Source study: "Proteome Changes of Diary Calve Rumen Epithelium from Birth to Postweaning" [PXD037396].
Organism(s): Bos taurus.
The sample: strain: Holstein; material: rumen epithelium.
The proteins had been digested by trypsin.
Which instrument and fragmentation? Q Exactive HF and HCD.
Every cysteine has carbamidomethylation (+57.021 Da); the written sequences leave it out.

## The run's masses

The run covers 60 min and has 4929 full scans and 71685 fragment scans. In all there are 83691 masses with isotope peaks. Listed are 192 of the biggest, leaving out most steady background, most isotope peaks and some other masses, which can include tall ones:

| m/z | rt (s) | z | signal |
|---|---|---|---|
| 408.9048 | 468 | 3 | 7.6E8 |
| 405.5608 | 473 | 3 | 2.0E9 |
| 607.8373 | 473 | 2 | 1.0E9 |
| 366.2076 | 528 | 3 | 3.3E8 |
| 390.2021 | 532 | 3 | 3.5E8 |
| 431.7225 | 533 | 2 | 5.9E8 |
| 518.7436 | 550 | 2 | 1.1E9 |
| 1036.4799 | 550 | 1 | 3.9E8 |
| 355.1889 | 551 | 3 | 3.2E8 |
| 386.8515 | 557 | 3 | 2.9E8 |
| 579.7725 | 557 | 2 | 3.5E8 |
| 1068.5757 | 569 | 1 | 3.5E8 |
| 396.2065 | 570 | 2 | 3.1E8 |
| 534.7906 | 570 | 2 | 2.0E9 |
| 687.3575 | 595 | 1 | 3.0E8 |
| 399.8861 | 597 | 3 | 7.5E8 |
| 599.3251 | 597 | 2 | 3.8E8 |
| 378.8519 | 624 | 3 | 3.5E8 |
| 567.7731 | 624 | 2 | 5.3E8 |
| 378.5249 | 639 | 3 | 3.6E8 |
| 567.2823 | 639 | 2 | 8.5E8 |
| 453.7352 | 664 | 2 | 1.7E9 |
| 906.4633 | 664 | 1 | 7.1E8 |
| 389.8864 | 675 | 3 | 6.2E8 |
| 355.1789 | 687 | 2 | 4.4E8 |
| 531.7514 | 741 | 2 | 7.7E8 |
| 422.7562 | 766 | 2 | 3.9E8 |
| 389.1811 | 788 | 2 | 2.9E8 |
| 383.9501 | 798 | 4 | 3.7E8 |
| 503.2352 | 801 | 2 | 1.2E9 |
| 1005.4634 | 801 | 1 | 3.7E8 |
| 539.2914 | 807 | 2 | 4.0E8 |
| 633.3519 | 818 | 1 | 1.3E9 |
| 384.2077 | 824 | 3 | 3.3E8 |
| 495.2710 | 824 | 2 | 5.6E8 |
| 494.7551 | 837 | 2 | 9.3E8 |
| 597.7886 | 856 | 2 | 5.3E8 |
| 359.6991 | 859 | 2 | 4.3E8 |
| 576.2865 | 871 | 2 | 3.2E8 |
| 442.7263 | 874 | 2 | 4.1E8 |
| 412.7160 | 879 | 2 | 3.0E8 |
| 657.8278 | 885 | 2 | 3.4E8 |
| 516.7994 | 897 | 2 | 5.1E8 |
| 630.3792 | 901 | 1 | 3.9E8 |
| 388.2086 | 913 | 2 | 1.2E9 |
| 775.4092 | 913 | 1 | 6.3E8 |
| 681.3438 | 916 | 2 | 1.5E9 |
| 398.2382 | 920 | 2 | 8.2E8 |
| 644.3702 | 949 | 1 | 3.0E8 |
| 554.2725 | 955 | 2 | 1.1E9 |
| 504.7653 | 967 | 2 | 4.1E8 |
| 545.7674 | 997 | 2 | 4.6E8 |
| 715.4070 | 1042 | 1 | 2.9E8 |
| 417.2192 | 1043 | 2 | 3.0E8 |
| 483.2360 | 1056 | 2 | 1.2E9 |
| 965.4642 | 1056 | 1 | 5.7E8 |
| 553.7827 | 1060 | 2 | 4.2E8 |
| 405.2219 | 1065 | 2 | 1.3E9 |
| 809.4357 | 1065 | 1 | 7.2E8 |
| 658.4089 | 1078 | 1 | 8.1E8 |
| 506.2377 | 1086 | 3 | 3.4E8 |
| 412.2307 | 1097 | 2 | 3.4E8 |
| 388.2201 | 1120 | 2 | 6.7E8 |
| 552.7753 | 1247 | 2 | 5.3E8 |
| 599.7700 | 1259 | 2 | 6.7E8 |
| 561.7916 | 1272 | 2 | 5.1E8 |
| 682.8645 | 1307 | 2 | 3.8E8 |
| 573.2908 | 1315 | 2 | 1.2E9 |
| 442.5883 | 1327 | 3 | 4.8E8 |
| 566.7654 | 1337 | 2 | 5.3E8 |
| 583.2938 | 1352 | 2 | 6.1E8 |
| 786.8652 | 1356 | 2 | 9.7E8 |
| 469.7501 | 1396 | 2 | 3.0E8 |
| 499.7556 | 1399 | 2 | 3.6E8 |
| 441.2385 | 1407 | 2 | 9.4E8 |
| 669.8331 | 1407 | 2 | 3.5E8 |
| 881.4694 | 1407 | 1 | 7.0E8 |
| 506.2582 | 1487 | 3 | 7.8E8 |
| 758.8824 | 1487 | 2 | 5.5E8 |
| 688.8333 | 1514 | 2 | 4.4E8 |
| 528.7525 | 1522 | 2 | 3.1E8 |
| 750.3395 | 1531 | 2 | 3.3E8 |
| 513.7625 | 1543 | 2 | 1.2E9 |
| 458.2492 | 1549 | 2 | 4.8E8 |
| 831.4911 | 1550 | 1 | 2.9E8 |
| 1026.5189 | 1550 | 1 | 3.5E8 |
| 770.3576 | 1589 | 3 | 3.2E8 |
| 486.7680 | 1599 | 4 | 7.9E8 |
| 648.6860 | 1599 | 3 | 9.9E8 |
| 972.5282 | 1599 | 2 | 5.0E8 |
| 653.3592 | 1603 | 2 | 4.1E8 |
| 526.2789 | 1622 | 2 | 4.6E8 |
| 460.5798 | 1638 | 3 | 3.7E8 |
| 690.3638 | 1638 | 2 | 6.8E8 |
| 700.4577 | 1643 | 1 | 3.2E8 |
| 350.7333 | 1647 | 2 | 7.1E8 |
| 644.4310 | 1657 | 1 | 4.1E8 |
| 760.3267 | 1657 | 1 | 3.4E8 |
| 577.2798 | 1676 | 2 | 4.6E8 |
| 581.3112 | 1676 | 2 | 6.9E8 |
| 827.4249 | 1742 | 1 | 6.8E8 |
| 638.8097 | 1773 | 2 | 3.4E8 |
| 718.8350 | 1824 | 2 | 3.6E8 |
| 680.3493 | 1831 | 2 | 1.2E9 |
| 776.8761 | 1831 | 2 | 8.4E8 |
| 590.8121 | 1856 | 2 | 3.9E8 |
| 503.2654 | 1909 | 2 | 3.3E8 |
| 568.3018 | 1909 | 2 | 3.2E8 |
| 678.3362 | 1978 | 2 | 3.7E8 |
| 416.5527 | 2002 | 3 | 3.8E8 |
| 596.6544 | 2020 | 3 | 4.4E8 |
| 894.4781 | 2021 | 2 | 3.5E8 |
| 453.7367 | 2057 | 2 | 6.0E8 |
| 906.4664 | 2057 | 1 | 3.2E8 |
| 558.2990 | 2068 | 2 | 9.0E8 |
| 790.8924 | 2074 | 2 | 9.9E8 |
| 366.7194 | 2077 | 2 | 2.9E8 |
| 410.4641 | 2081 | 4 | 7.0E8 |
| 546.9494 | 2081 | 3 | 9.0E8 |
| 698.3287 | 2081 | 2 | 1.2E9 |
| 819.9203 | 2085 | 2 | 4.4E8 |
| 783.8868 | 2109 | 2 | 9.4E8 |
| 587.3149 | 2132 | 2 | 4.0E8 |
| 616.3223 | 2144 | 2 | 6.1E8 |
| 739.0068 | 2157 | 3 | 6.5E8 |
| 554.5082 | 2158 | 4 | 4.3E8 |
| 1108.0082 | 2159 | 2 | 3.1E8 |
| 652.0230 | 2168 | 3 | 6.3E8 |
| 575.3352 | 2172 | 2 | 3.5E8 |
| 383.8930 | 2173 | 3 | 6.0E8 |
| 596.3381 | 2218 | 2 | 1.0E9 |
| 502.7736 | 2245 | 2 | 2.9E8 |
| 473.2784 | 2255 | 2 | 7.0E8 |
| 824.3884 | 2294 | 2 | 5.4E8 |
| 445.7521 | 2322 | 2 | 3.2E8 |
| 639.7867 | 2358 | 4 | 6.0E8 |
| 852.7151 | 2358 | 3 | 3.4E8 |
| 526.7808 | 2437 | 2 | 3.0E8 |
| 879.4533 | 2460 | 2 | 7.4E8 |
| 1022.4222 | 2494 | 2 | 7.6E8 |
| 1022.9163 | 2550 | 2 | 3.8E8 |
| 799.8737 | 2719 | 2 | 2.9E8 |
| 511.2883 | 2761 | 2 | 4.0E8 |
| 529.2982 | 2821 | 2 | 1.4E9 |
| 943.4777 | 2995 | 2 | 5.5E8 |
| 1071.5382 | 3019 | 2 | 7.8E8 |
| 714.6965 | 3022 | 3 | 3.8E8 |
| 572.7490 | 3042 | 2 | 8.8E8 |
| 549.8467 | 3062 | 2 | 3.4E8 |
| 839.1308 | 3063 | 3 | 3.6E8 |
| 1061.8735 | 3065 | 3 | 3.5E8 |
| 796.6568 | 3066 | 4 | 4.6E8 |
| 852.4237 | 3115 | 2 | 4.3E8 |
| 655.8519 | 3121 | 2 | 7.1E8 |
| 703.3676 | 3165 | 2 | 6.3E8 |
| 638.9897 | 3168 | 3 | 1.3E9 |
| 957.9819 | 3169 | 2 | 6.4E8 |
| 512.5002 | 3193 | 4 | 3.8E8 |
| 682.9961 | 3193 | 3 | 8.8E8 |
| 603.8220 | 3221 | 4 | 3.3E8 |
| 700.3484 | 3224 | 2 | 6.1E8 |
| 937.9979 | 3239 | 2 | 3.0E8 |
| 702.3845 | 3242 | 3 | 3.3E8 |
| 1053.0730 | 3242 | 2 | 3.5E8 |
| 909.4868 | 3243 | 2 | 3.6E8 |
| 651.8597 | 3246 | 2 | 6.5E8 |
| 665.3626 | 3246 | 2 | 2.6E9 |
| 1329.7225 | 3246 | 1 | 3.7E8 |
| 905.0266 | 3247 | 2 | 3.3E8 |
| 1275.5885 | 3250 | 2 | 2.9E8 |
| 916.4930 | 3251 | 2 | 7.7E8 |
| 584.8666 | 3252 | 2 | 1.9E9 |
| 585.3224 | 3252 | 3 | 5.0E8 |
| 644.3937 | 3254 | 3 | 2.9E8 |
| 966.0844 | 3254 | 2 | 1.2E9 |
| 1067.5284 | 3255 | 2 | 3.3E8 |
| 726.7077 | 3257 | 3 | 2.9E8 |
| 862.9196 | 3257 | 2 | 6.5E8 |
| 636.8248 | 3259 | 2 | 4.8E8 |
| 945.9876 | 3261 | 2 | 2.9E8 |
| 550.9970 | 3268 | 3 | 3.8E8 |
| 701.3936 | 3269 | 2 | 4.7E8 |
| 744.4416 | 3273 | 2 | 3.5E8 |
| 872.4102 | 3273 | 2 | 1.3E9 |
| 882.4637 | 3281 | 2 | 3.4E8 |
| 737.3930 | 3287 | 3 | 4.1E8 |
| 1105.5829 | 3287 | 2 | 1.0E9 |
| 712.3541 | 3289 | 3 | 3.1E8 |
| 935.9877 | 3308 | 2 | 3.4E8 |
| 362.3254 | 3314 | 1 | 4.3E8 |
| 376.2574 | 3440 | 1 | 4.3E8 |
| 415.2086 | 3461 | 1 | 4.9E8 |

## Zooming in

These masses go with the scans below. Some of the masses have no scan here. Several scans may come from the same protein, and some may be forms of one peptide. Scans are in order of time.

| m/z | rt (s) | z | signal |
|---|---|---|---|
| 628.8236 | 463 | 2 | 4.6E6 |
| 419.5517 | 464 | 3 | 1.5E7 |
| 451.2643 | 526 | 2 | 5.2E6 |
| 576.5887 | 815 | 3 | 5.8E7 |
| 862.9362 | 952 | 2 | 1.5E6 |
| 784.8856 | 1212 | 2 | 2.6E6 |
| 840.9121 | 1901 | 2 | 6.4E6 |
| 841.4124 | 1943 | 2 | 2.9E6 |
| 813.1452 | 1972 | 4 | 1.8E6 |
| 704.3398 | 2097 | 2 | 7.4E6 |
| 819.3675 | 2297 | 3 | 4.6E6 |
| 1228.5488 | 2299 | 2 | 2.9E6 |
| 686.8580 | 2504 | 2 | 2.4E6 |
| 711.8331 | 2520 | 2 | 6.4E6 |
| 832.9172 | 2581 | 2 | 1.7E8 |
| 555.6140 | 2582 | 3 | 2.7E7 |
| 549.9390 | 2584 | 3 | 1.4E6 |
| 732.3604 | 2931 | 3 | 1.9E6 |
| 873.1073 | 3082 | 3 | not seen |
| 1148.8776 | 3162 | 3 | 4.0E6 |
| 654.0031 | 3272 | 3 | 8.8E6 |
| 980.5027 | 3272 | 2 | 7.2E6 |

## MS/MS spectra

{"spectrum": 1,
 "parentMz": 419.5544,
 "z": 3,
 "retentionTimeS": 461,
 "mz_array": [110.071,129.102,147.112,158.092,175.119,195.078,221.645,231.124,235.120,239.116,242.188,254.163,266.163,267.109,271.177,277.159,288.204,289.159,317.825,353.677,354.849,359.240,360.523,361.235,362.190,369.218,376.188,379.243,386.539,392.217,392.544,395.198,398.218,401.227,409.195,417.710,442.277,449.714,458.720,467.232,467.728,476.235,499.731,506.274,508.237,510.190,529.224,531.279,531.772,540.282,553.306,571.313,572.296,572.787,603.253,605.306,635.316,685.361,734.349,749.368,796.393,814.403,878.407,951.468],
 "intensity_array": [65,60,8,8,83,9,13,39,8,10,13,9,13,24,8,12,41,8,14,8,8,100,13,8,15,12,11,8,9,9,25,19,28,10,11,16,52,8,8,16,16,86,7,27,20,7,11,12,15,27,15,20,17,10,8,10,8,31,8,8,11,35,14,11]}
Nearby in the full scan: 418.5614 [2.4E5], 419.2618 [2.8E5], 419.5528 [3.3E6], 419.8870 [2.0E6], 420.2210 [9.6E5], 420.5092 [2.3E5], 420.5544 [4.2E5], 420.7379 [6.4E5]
Rank 1: LKHENEM(+15.99)ALR 98%
Source protein: KRT15 protein (KRT15, Q17QL7)
Peak assignments:
359.24	y3
476.24	y8-CH4SO++
175.12	y1
110.07	imm H
442.28	y4-CH4SO
288.20	y2
814.40	y7-CH4SO
685.36	y6-CH4SO
398.22	prec-CH4SO+++
506.27	y4
508.24	y8++
878.41	y7
242.19	b2
376.19	b6++
951.47	y8-CH4SO
605.31	b5-NH3
158.09	y1-NH3
449.71	b7++
379.24	b3
271.18	y2-NH3
749.37	y6
361.24	b3-H2O
635.32	y5
734.35	b6-NH3
499.73	y8-NH3++

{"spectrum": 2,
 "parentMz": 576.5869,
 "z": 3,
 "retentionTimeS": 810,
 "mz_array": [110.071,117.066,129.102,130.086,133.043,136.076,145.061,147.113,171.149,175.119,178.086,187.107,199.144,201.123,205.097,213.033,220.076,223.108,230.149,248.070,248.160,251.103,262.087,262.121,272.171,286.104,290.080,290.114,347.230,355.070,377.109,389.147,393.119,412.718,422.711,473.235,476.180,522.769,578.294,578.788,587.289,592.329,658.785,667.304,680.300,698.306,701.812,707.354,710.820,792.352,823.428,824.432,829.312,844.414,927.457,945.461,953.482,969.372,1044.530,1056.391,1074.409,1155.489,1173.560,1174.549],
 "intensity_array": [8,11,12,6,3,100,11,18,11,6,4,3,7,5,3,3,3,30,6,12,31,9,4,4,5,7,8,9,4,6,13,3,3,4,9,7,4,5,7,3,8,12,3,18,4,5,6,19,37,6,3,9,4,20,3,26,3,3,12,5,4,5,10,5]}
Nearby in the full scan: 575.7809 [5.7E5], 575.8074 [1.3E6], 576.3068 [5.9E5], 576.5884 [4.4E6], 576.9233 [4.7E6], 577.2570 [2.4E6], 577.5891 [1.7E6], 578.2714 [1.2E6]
Rank 1: GSYSCEVTHDGSTVTK 75%
Peak assignments:
136.08	imm Y
710.82	y13++
248.16	y2
223.11	internal SY-CO
945.46	y9
844.41	y8
707.35	y7
667.30	y12++
147.11	y1
377.11	internal SCE
1044.53	y10
248.07	internal SC
129.10	y1-H2O
592.33	y6
117.07	a2
145.06	b2
251.10	internal SY
422.71	y8++
290.11	b3-H2O
110.07	imm H
290.08	internal CE
587.29	y11++
473.24	y9++
230.15	y2-H2O
130.09	y1-NH3
701.81	y13-H2O++
792.35	y14++
201.12	internal VT
522.77	y10++
347.23	y3
476.18	internal SCEV
262.09	internal CE-CO
389.15	internal CEV
927.46	y9-H2O
133.04	imm C(cam)
220.08	internal SC-CO

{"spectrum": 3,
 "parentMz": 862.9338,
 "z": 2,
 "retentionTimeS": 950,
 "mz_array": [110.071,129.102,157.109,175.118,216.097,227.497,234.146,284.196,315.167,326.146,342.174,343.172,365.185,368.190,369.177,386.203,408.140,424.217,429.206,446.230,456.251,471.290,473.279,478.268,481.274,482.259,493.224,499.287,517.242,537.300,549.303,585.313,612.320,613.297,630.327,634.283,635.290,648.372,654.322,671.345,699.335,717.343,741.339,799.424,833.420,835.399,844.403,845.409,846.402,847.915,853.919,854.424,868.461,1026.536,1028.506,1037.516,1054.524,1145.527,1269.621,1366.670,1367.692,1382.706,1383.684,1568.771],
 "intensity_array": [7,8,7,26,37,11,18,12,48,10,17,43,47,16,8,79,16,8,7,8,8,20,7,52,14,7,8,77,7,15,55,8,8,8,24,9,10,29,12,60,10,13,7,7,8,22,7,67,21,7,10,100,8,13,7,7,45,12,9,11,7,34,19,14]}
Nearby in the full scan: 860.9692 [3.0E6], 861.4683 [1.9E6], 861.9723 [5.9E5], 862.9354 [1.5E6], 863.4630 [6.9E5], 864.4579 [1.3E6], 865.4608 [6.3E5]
Rank 1: RADLNQGIGEPQSPSR 99%
Source protein: EF-hand domain-containing protein D2 (EFHD2, A5D7A0)
Peak assignments:
854.42	prec-NH3++
671.35	y6
1054.52	b10
343.17	b3
1382.71	y13
175.12	y1
342.17	y3-NH3
1568.77	y15
1026.54	a10
654.32	y6-NH3
1366.67	b13
326.15	b3-NH3
853.92	prec-H2O++
1269.62	y12
446.23	y4
456.25	b4
868.46	b8
429.21	y8++
157.11	y1-H2O
1037.52	b10-NH3

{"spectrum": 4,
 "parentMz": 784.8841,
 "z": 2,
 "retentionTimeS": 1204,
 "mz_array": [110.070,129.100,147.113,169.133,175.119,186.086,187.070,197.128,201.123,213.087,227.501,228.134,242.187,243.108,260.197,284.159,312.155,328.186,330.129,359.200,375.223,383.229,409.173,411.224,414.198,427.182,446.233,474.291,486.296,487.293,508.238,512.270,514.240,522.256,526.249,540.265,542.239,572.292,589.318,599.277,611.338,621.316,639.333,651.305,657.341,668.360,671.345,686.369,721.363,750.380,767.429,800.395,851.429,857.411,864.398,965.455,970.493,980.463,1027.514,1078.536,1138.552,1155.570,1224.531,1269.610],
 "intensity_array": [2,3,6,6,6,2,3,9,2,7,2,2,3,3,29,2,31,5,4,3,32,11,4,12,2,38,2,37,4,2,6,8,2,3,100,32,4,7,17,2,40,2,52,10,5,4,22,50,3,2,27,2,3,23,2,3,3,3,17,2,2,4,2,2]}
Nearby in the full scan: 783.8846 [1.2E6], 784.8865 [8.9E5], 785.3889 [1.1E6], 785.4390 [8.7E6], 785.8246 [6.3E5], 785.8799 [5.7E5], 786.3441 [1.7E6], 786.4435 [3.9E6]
Compared with scan 3, the neutral mass is about 156.10 Da lighter. Shared peaks include that scan's y1, y4, y6 and y12. Moved by the same mass: scan 3's b3 to 187.07 (b2 here).
Rank 1: ADLNQGIGEPQSPSR 90%
Source protein: EF-hand domain-containing protein D2 (EFHD2, A5D7A0)
Peak assignments:
857.41	y8
671.35	y6
1027.51	y10
175.12	y1
1155.57	y11
970.49	y9
187.07	b2
359.20	y3
446.23	y4
800.40	y7
1138.55	y11-NH3
599.28	b6
1269.61	y12
414.20	b4
Probably co-isolated: CGEDEETVPSEYR, charge 2, m/z 785.82; its peaks: y5 651.31, y6 750.38, y7 851.43, y8 980.46, y10 1224.53

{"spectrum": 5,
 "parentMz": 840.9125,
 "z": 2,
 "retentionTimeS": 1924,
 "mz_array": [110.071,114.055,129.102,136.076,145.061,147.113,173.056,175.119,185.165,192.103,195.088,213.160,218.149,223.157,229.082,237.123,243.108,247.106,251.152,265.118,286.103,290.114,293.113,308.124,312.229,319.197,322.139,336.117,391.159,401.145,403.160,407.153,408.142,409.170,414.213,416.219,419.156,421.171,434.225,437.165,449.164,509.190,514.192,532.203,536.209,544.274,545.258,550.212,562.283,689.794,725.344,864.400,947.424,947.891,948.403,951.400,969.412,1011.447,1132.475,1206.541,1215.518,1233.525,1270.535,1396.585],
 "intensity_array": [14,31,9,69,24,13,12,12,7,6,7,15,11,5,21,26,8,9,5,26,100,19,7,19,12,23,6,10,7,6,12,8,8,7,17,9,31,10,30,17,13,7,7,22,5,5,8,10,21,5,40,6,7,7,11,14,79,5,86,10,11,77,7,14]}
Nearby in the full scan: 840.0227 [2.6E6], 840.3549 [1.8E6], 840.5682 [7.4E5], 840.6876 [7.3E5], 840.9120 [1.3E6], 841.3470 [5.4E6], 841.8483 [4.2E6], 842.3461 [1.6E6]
Rank 1: LVVVCVM(+15.99)NNVTCTR 90%
Source protein: Fatty acid-binding protein 5 (FABP5, P55052)
Peak assignments:
213.16	b2
175.12	y1
312.23	b3
1206.54	y10-CH4SO
185.17	a2
1270.54	y10
864.40	y7

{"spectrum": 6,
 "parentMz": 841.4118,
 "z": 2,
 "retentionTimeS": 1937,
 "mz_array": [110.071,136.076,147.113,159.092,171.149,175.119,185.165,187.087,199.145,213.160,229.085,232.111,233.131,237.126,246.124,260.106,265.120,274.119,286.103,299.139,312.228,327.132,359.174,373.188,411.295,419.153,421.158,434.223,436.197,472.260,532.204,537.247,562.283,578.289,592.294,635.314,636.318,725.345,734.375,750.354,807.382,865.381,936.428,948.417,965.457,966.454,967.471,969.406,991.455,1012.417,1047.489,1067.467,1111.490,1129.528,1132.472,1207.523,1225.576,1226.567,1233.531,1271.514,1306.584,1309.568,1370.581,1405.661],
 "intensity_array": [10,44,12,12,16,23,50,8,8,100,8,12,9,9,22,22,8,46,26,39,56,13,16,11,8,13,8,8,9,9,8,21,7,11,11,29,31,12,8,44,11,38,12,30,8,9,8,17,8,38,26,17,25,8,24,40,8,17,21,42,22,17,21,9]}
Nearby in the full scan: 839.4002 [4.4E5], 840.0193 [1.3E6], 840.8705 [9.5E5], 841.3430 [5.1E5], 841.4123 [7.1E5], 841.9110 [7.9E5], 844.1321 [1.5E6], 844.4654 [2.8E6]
Relative to scan 5, the neutral mass is about 1.00 Da heavier. Recurring here: scan 5's b2, b3 and y1. Moved by the same mass: that scan's y7 to 865.38, y10 to 1271.51.
Rank 1: LVVVCVM(+15.99)N(+0.98)NVTCTR 95%
Source protein: Fatty acid-binding protein 5 (FABP5, P55052)
Peak assignments:
213.16	b2
312.23	b3
185.17	a2
750.35	y6
1271.51	y10
1207.52	y10-CH4SO
865.38	y7
1012.42	y8
636.32	y5
948.42	y8-CH4SO
1047.49	y9-CH4SO
1111.49	y9
175.12	y1
1306.58	y11-CH4SO
537.25	y4
1370.58	y11
359.17	internal VVC
436.20	y3
1405.66	y12-CH4SO
411.30	b4

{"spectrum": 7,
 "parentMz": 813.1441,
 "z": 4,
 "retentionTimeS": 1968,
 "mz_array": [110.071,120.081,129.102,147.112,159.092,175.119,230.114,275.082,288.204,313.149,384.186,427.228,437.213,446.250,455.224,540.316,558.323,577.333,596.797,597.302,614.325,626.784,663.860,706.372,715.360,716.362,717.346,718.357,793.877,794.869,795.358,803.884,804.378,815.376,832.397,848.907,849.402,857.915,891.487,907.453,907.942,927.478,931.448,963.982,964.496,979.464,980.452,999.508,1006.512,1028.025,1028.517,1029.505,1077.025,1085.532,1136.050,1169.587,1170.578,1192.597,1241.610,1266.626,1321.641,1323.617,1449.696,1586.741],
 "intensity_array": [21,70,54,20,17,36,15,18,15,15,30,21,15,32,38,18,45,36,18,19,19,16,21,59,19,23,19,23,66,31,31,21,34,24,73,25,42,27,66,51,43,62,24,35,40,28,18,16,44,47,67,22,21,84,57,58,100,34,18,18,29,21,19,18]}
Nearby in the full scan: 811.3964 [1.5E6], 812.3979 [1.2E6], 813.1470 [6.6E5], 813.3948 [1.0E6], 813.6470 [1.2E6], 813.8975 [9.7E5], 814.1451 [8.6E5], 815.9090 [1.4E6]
Rank 1: KTQTVCNFTDGALVQHQEWDGKESTITR 99%
Source protein: Fatty acid-binding protein 5 (FABP5, P55052)
Peak assignments:
1085.53	y19++
832.40	b7
120.08	imm F
793.88	y13++
891.49	y8
706.37	y6
1136.05	y20++
907.45	y15++
1028.03	y18++
558.32	b5
1006.51	y9
849.40	y14-NH3++
577.33	y5
175.12	y1
963.98	y16++
1192.60	y10
446.25	y8++
1321.64	y11
979.46	b8
857.92	y14++
848.91	y14-H2O++
815.38	b7-NH3
718.36	b6
1029.51	b18++
1077.03	y19-NH3++
110.07	imm H
1323.62	b12
597.30	y10++ 13C
1449.70	y12
275.08	internal CN
596.80	y10++
540.32	b5-H2O
1266.63	y22++
1586.74	y13
159.09	imm W
999.51	y17++
626.78	b11++
230.11	internal TQ

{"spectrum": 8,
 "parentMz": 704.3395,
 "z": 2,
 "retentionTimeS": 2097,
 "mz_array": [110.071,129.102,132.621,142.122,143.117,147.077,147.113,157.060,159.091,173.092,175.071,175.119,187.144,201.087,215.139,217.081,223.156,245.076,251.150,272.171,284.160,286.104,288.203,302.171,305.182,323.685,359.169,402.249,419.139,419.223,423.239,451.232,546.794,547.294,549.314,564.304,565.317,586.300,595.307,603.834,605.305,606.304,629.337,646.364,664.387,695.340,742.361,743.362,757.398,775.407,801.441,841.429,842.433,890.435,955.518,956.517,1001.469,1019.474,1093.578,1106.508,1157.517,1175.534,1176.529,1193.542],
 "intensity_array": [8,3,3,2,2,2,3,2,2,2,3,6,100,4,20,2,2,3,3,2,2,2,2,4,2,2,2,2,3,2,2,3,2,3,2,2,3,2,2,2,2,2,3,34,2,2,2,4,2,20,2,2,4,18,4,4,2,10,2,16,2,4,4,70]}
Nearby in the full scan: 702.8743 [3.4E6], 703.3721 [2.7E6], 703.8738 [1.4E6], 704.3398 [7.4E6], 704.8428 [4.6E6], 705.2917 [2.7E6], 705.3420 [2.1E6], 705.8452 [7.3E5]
Rank 1: unidentified

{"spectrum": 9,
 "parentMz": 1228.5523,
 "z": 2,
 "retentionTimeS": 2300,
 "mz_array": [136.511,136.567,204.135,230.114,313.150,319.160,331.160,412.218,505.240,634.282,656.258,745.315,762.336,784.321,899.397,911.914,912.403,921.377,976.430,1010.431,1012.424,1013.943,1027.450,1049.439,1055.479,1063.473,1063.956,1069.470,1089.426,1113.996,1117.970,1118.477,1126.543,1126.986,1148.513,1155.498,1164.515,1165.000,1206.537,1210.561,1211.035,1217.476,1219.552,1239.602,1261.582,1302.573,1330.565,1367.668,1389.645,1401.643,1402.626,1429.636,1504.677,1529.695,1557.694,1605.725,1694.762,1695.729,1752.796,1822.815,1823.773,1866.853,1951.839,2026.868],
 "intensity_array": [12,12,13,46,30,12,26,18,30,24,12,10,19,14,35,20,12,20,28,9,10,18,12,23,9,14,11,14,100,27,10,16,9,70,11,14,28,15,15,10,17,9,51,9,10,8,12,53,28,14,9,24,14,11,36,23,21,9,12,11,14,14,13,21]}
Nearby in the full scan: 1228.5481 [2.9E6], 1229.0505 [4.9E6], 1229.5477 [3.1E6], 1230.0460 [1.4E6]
Rank 1: TQTVCNFTDGALVQHQEWDGK with a sodium ion in place of a proton (+21.982 Da) (unlocalised) 90%
Source protein: Fatty acid-binding protein 5 (FABP5, P55052)
Peak assignments:
1089.43	b9
1126.99	b19++
1367.67	y12
1219.55	prec-H2O++
230.11	b2
1557.69	b14
899.40	y7
505.24	y4
313.15	b3-H2O
976.43	b17++
1114.00	y19++
331.16	b3
1429.64	b13
634.28	y5
1605.73	y14
1694.76	b15
2026.87	y17
911.91	b16++
762.34	y6
1013.94	y17++
412.22	b4-H2O
1118.48	b19-NH3++
1155.50	b20++
1401.64	a13
1069.47	b18++
1866.85	y16
1504.68	y13
1063.47	y18++
204.14	y2
1951.84	b17
1027.45	y8
1330.57	b12
319.16	y3
1752.80	y15
1529.70	a14
1822.82	b16
745.32	y6-NH3
1117.97	b19-H2O++
1010.43	y8-NH3
1239.60	y10
1217.48	b11
1302.57	a12

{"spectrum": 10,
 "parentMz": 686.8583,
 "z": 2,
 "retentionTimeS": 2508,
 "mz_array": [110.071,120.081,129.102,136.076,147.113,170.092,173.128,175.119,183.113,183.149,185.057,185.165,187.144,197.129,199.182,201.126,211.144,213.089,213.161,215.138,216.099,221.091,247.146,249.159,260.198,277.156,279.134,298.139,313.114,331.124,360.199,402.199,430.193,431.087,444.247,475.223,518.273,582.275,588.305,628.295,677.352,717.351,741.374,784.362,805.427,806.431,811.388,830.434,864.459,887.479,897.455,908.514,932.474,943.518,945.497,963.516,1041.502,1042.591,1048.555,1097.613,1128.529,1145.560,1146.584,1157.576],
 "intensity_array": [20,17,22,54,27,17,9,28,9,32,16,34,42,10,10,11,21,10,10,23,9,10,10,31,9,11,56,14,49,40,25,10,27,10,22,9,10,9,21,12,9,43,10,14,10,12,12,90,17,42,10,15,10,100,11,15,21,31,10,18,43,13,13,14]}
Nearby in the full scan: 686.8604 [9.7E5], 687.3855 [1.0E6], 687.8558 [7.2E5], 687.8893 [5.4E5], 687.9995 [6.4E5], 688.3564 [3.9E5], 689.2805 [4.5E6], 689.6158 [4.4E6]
Rank 1: N(+0.98)SQVILEIDNAR 98%
Source protein: KRT15 protein (KRT15, Q17QL7)
Peak assignments:
943.52	y8
830.43	y7
313.11	b3-H2O
717.35	y6
331.12	b3
1042.59	y9
175.12	y1
430.19	b4
360.20	y3
588.31	y5
185.06	b2-H2O
402.20	a4
475.22	y4

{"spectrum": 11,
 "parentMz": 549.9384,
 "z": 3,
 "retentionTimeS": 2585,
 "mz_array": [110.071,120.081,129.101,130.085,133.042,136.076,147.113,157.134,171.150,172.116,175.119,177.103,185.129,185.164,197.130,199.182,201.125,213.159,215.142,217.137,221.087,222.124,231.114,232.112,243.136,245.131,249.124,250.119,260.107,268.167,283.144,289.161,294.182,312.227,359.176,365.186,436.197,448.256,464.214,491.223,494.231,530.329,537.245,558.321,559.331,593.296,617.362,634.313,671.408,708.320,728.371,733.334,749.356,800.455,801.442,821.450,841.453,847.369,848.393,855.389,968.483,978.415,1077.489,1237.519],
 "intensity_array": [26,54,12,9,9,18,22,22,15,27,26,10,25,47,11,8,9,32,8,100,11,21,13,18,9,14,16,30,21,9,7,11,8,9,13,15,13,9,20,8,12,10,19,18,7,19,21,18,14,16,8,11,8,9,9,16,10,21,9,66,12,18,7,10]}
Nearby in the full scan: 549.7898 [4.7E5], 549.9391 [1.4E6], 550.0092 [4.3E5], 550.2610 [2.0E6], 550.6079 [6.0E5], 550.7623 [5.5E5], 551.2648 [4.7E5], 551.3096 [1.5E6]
Relative to scan 5, this peptide measures about 33.02 Da lighter. Shared peaks include scan 5's b2, b3 and y1. Shifted by that mass: that scan's y10 to 1237.52.
Rank 1: LVVVCVMNN(-17.03)VTCTR 55%; or LVVVCVMN(-17.03)NVTCTR 15%
The site of the modification is ambiguous.
Source protein: Fatty acid-binding protein 5 (FABP5, P55052), if the peptide is right
Peak assignments (best match):
185.16	a2
213.16	b2
175.12	y1
847.37	y7
537.25	y4
978.42	y8
436.20	y3
733.33	y6
1237.52	y10
801.44	b7
312.23	b3
133.04	imm C(cam)
1077.49	y9

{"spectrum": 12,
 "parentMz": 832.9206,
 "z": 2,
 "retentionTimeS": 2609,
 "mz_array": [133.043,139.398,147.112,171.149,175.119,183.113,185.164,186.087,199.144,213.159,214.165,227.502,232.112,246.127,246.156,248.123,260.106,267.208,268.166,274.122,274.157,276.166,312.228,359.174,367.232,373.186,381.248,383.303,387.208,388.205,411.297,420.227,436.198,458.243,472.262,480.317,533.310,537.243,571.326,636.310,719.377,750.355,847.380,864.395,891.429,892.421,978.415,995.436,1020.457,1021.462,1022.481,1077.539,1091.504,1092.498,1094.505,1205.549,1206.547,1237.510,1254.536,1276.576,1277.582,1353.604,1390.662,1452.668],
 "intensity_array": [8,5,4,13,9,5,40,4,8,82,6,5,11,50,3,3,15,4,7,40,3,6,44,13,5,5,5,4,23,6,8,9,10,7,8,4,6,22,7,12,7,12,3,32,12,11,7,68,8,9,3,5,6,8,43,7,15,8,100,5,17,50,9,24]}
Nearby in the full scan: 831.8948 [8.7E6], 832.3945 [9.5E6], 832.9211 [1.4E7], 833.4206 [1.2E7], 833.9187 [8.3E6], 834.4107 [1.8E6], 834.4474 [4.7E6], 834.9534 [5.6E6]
Relative to scan 5, the neutral mass is about 15.98 Da lighter. The peaks in common include scan 5's b2, b3, y1 and y7. Moved by the same mass: that scan's y10 to 1254.54.
Rank 1: LVVVCVMNNVTCTR 99%
Source protein: Fatty acid-binding protein 5 (FABP5, P55052)
Peak assignments:
1254.54	y10
213.16	b2
995.44	y8
1353.60	y11
312.23	b3
1094.51	y9
185.16	a2
864.40	y7
1452.67	y12
537.24	y4
260.11	internal VC
359.17	internal VVC
171.15	internal VV-CO
750.36	y6
636.31	y5
232.11	internal VC-CO
436.20	y3
175.12	y1
411.30	b4
133.04	imm C(cam)
1237.51	y10-NH3
199.14	internal VV
571.33	b5
978.42	y8-NH3
276.17	y2
214.17	b2 13C
383.30	a4
Probably co-isolated: CLLANAEGDGELCIK, charge 2, m/z 831.89; its peaks: y1 147.11, b2 274.12, b3 387.21, y3 420.23, b4 458.24, y4 533.31, y6 719.38, y10 1091.50, y11 1205.55, y12 1276.58

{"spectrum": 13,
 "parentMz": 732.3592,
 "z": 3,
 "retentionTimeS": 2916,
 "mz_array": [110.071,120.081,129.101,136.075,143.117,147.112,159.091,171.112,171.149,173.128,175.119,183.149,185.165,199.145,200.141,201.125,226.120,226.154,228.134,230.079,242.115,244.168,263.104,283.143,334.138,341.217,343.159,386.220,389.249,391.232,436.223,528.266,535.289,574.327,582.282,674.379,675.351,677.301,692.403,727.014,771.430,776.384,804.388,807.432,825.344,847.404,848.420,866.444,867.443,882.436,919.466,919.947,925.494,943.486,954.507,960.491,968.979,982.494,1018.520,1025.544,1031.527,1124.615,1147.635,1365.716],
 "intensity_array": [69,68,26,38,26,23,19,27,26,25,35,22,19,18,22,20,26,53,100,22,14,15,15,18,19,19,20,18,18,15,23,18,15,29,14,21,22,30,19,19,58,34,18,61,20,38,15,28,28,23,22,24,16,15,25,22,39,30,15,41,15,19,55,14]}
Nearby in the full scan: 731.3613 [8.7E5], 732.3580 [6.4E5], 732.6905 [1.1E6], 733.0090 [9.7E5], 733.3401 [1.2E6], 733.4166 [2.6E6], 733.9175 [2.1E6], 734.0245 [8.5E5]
Rank 1: VVYGGGAAEISCALAVSQEADK 90%
Source protein: T-complex protein 1 subunit epsilon (CCT5, F1MWD3)
Peak assignments:
136.08	imm Y
847.40	y8
776.38	y7
677.30	y6
171.15	a2
129.10	y1-H2O
147.11	y1
960.49	y9
675.35	b8
804.39	b9
199.15	b2
1031.53	y10
943.49	y9-NH3

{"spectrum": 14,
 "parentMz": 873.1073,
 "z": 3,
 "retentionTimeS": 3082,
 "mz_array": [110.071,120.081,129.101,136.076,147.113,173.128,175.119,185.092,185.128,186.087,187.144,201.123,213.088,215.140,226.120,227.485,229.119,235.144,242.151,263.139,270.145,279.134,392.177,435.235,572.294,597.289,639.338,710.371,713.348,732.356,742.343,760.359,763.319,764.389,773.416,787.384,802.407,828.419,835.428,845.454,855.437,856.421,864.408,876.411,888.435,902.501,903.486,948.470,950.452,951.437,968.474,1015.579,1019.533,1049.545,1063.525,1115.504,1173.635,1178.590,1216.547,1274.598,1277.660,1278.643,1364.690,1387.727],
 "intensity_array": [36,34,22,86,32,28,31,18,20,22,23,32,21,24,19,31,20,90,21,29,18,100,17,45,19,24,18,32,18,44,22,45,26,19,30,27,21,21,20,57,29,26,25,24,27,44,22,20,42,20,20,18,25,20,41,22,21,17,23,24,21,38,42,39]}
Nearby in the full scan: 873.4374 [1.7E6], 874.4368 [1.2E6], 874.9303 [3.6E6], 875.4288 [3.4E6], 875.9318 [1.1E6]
Rank 1: YVSGYGLQSGQLSTLLYNTHPYR 90%
Source protein: Phosphatidylinositol glycan anchor biosynthesis class T (PIGT, F1N4W0)
Peak assignments:
235.14	a2
136.08	imm Y
435.24	y3
1364.69	y11
950.45	y7
1063.53	y8
110.07	imm H
175.12	y1
263.14	b2
787.38	y6
1277.66	y10
572.29	y4
639.34	y10++

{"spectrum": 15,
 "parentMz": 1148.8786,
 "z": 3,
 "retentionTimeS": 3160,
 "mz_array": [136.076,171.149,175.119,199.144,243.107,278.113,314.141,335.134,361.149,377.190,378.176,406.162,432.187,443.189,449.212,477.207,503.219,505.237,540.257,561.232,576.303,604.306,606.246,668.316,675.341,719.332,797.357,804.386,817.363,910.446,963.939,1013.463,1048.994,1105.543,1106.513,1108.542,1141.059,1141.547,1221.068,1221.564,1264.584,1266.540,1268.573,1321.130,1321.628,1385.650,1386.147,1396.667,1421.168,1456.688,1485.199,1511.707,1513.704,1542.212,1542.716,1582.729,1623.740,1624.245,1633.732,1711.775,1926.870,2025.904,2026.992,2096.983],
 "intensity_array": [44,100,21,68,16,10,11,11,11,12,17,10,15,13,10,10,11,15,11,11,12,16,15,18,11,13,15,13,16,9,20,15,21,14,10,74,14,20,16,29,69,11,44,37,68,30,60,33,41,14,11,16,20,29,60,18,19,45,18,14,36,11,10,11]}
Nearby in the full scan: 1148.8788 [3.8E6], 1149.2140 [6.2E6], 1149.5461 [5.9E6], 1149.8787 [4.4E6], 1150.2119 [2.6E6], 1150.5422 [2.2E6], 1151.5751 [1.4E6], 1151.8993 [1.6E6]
Compared with scan 13, the neutral mass is about 1249.56 Da heavier. Shared peaks include that scan's b2, b8 and b9. Shifted by that mass: scan 13's y1 to 1396.67 (y11 here), y6 to 1926.87 (y16 here), y7 to 2025.90 (y17 here), y8 to 2096.98 (y18 here).
Rank 1: VVYGGGAAEISCALAVSQEADKCPTLEQYAMR 99%
Source protein: T-complex protein 1 subunit epsilon (CCT5, F1MWD3)
Peak assignments:
171.15	a2
1108.54	y9
1264.58	y22++
1321.63	y23++ 13C
199.14	b2
1386.15	y24++ 13C
1542.72	y29++ 13C
1624.25	y30++ 13C
136.08	imm Y
1268.57	y10
1421.17	y25++
1321.13	y23++
1926.87	y16
1396.67	y11
1385.65	y24++
1542.21	y29++
1221.56	y21++ 13C
175.12	y1
1048.99	y18++
963.94	y16++
1513.70	y28++
1623.74	y30++
668.32	y5
1582.73	y13
243.11	internal GGGA
1511.71	y12
1221.07	y21++
604.31	b7
1013.46	y17++
797.36	y6
432.19	internal ISCA
1456.69	y26++
1105.54	y19++
1141.06	y20++
1711.78	y14
804.39	b9
377.19	y3
675.34	b8
2096.98	y18
2025.90	y17
335.13	internal YGGG
540.26	y4
1485.20	y27++
278.11	internal YGG
910.45	y7

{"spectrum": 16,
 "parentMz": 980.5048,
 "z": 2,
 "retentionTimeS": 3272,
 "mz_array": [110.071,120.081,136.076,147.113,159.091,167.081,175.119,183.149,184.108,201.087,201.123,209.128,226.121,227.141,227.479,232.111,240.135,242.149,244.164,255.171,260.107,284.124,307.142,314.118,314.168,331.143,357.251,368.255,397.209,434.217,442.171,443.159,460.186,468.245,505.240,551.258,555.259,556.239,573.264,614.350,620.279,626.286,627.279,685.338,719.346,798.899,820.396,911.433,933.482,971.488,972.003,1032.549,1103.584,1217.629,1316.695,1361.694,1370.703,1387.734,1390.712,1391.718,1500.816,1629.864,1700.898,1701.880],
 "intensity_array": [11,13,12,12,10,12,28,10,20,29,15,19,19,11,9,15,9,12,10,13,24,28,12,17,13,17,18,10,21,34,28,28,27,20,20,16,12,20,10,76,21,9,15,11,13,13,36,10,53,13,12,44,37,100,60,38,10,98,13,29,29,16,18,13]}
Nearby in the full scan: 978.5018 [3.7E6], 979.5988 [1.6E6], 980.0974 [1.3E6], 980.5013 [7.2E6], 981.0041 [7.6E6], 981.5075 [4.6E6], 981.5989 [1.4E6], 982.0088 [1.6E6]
Rank 1: QMAEIAVNAVLTVADMQR 99%
Source protein: T-complex protein 1 subunit epsilon (CCT5, F1MWD3)
Peak assignments:
1217.63	y11
1387.73	y13
1316.70	y12
933.48	y8
1032.55	y9
1103.58	y10
820.40	y7
434.22	y3
1500.82	y14
201.09	internal AE
442.17	b4-H2O
443.16	b4-NH3
175.12	y1
460.19	b4
260.11	b2
620.28	y5
556.24	b5-NH3
1700.90	y16
314.12	b3-NH3
331.14	b3
1629.86	y15
232.11	a2
627.28	b6-NH3
201.12	internal TV
314.17	internal AEI
971.49	prec-H2O++
719.35	y6
555.26	b5-H2O
911.43	b9-NH3
573.26	b5
1370.70	y13-NH3

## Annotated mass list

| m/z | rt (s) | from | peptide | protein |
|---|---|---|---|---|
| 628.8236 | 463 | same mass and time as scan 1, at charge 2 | LKHENEM(+15.99)ALR | KRT15 |
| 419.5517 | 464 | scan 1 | LKHENEM(+15.99)ALR | KRT15 |
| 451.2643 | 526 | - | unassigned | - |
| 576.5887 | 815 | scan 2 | GSYSCEVTHDGSTVTK (uncertain) | - |
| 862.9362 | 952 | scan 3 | RADLNQGIGEPQSPSR | EFHD2 |
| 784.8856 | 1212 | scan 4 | ADLNQGIGEPQSPSR | EFHD2 |
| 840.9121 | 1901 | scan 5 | LVVVCVM(+15.99)NNVTCTR | FABP5 |
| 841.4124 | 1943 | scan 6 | LVVVCVM(+15.99)N(+0.98)NVTCTR | FABP5 |
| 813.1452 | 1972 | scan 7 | KTQTVCNFTDGALVQHQEWDGKESTITR | FABP5 |
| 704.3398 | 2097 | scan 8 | unassigned | - |
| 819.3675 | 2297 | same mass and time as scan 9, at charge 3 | TQTVCNFTDGALVQHQEWDGK + a sodium ion in place of a proton (+21.982 Da) (site open) | FABP5 |
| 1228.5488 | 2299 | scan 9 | TQTVCNFTDGALVQHQEWDGK with a sodium ion in place of a proton (+21.982 Da); the site is not settled | FABP5 |
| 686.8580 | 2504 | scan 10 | N(+0.98)SQVILEIDNAR | KRT15 |
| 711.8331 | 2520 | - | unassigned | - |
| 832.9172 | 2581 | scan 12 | LVVVCVMNNVTCTR | FABP5 |
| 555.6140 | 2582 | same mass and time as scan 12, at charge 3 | LVVVCVMNNVTCTR | FABP5 |
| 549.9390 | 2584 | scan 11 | LVVVCVMNN(-17.03)VTCTR (uncertain) | FABP5, if the peptide is right |
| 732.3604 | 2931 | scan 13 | VVYGGGAAEISCALAVSQEADK | CCT5 |
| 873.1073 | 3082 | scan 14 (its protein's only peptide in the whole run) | YVSGYGLQSGQLSTLLYNTHPYR | PIGT (rests on one peptide) |
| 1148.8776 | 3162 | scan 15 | VVYGGGAAEISCALAVSQEADKCPTLEQYAMR | CCT5 |
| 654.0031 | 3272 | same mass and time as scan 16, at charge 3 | QMAEIAVNAVLTVADMQR | CCT5 |
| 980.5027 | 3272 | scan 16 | QMAEIAVNAVLTVADMQR | CCT5 |

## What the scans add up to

- Scans 1 and 10: 2 peptides of KRT15 protein (KRT15, Q17QL7). These scans cover residues 172-183 and 191-200 of its 453 residues.
- Scans 3 and 4: 2 peptides of EF-hand domain-containing protein D2 (EFHD2, A5D7A0). These scans cover residues 64-79 of its 242 residues.
- Scans 5, 6, 7, 9 and 12: 3 peptides of Fatty acid-binding protein 5 (FABP5, P55052). These scans cover residues 82-109 and 116-129 of its 135 residues. Scan 11 may belong here too.
- Scans 13, 15 and 16: 3 peptides of T-complex protein 1 subunit epsilon (CCT5, F1MWD3). These scans cover residues 184-201 and 418-449 of its 541 residues.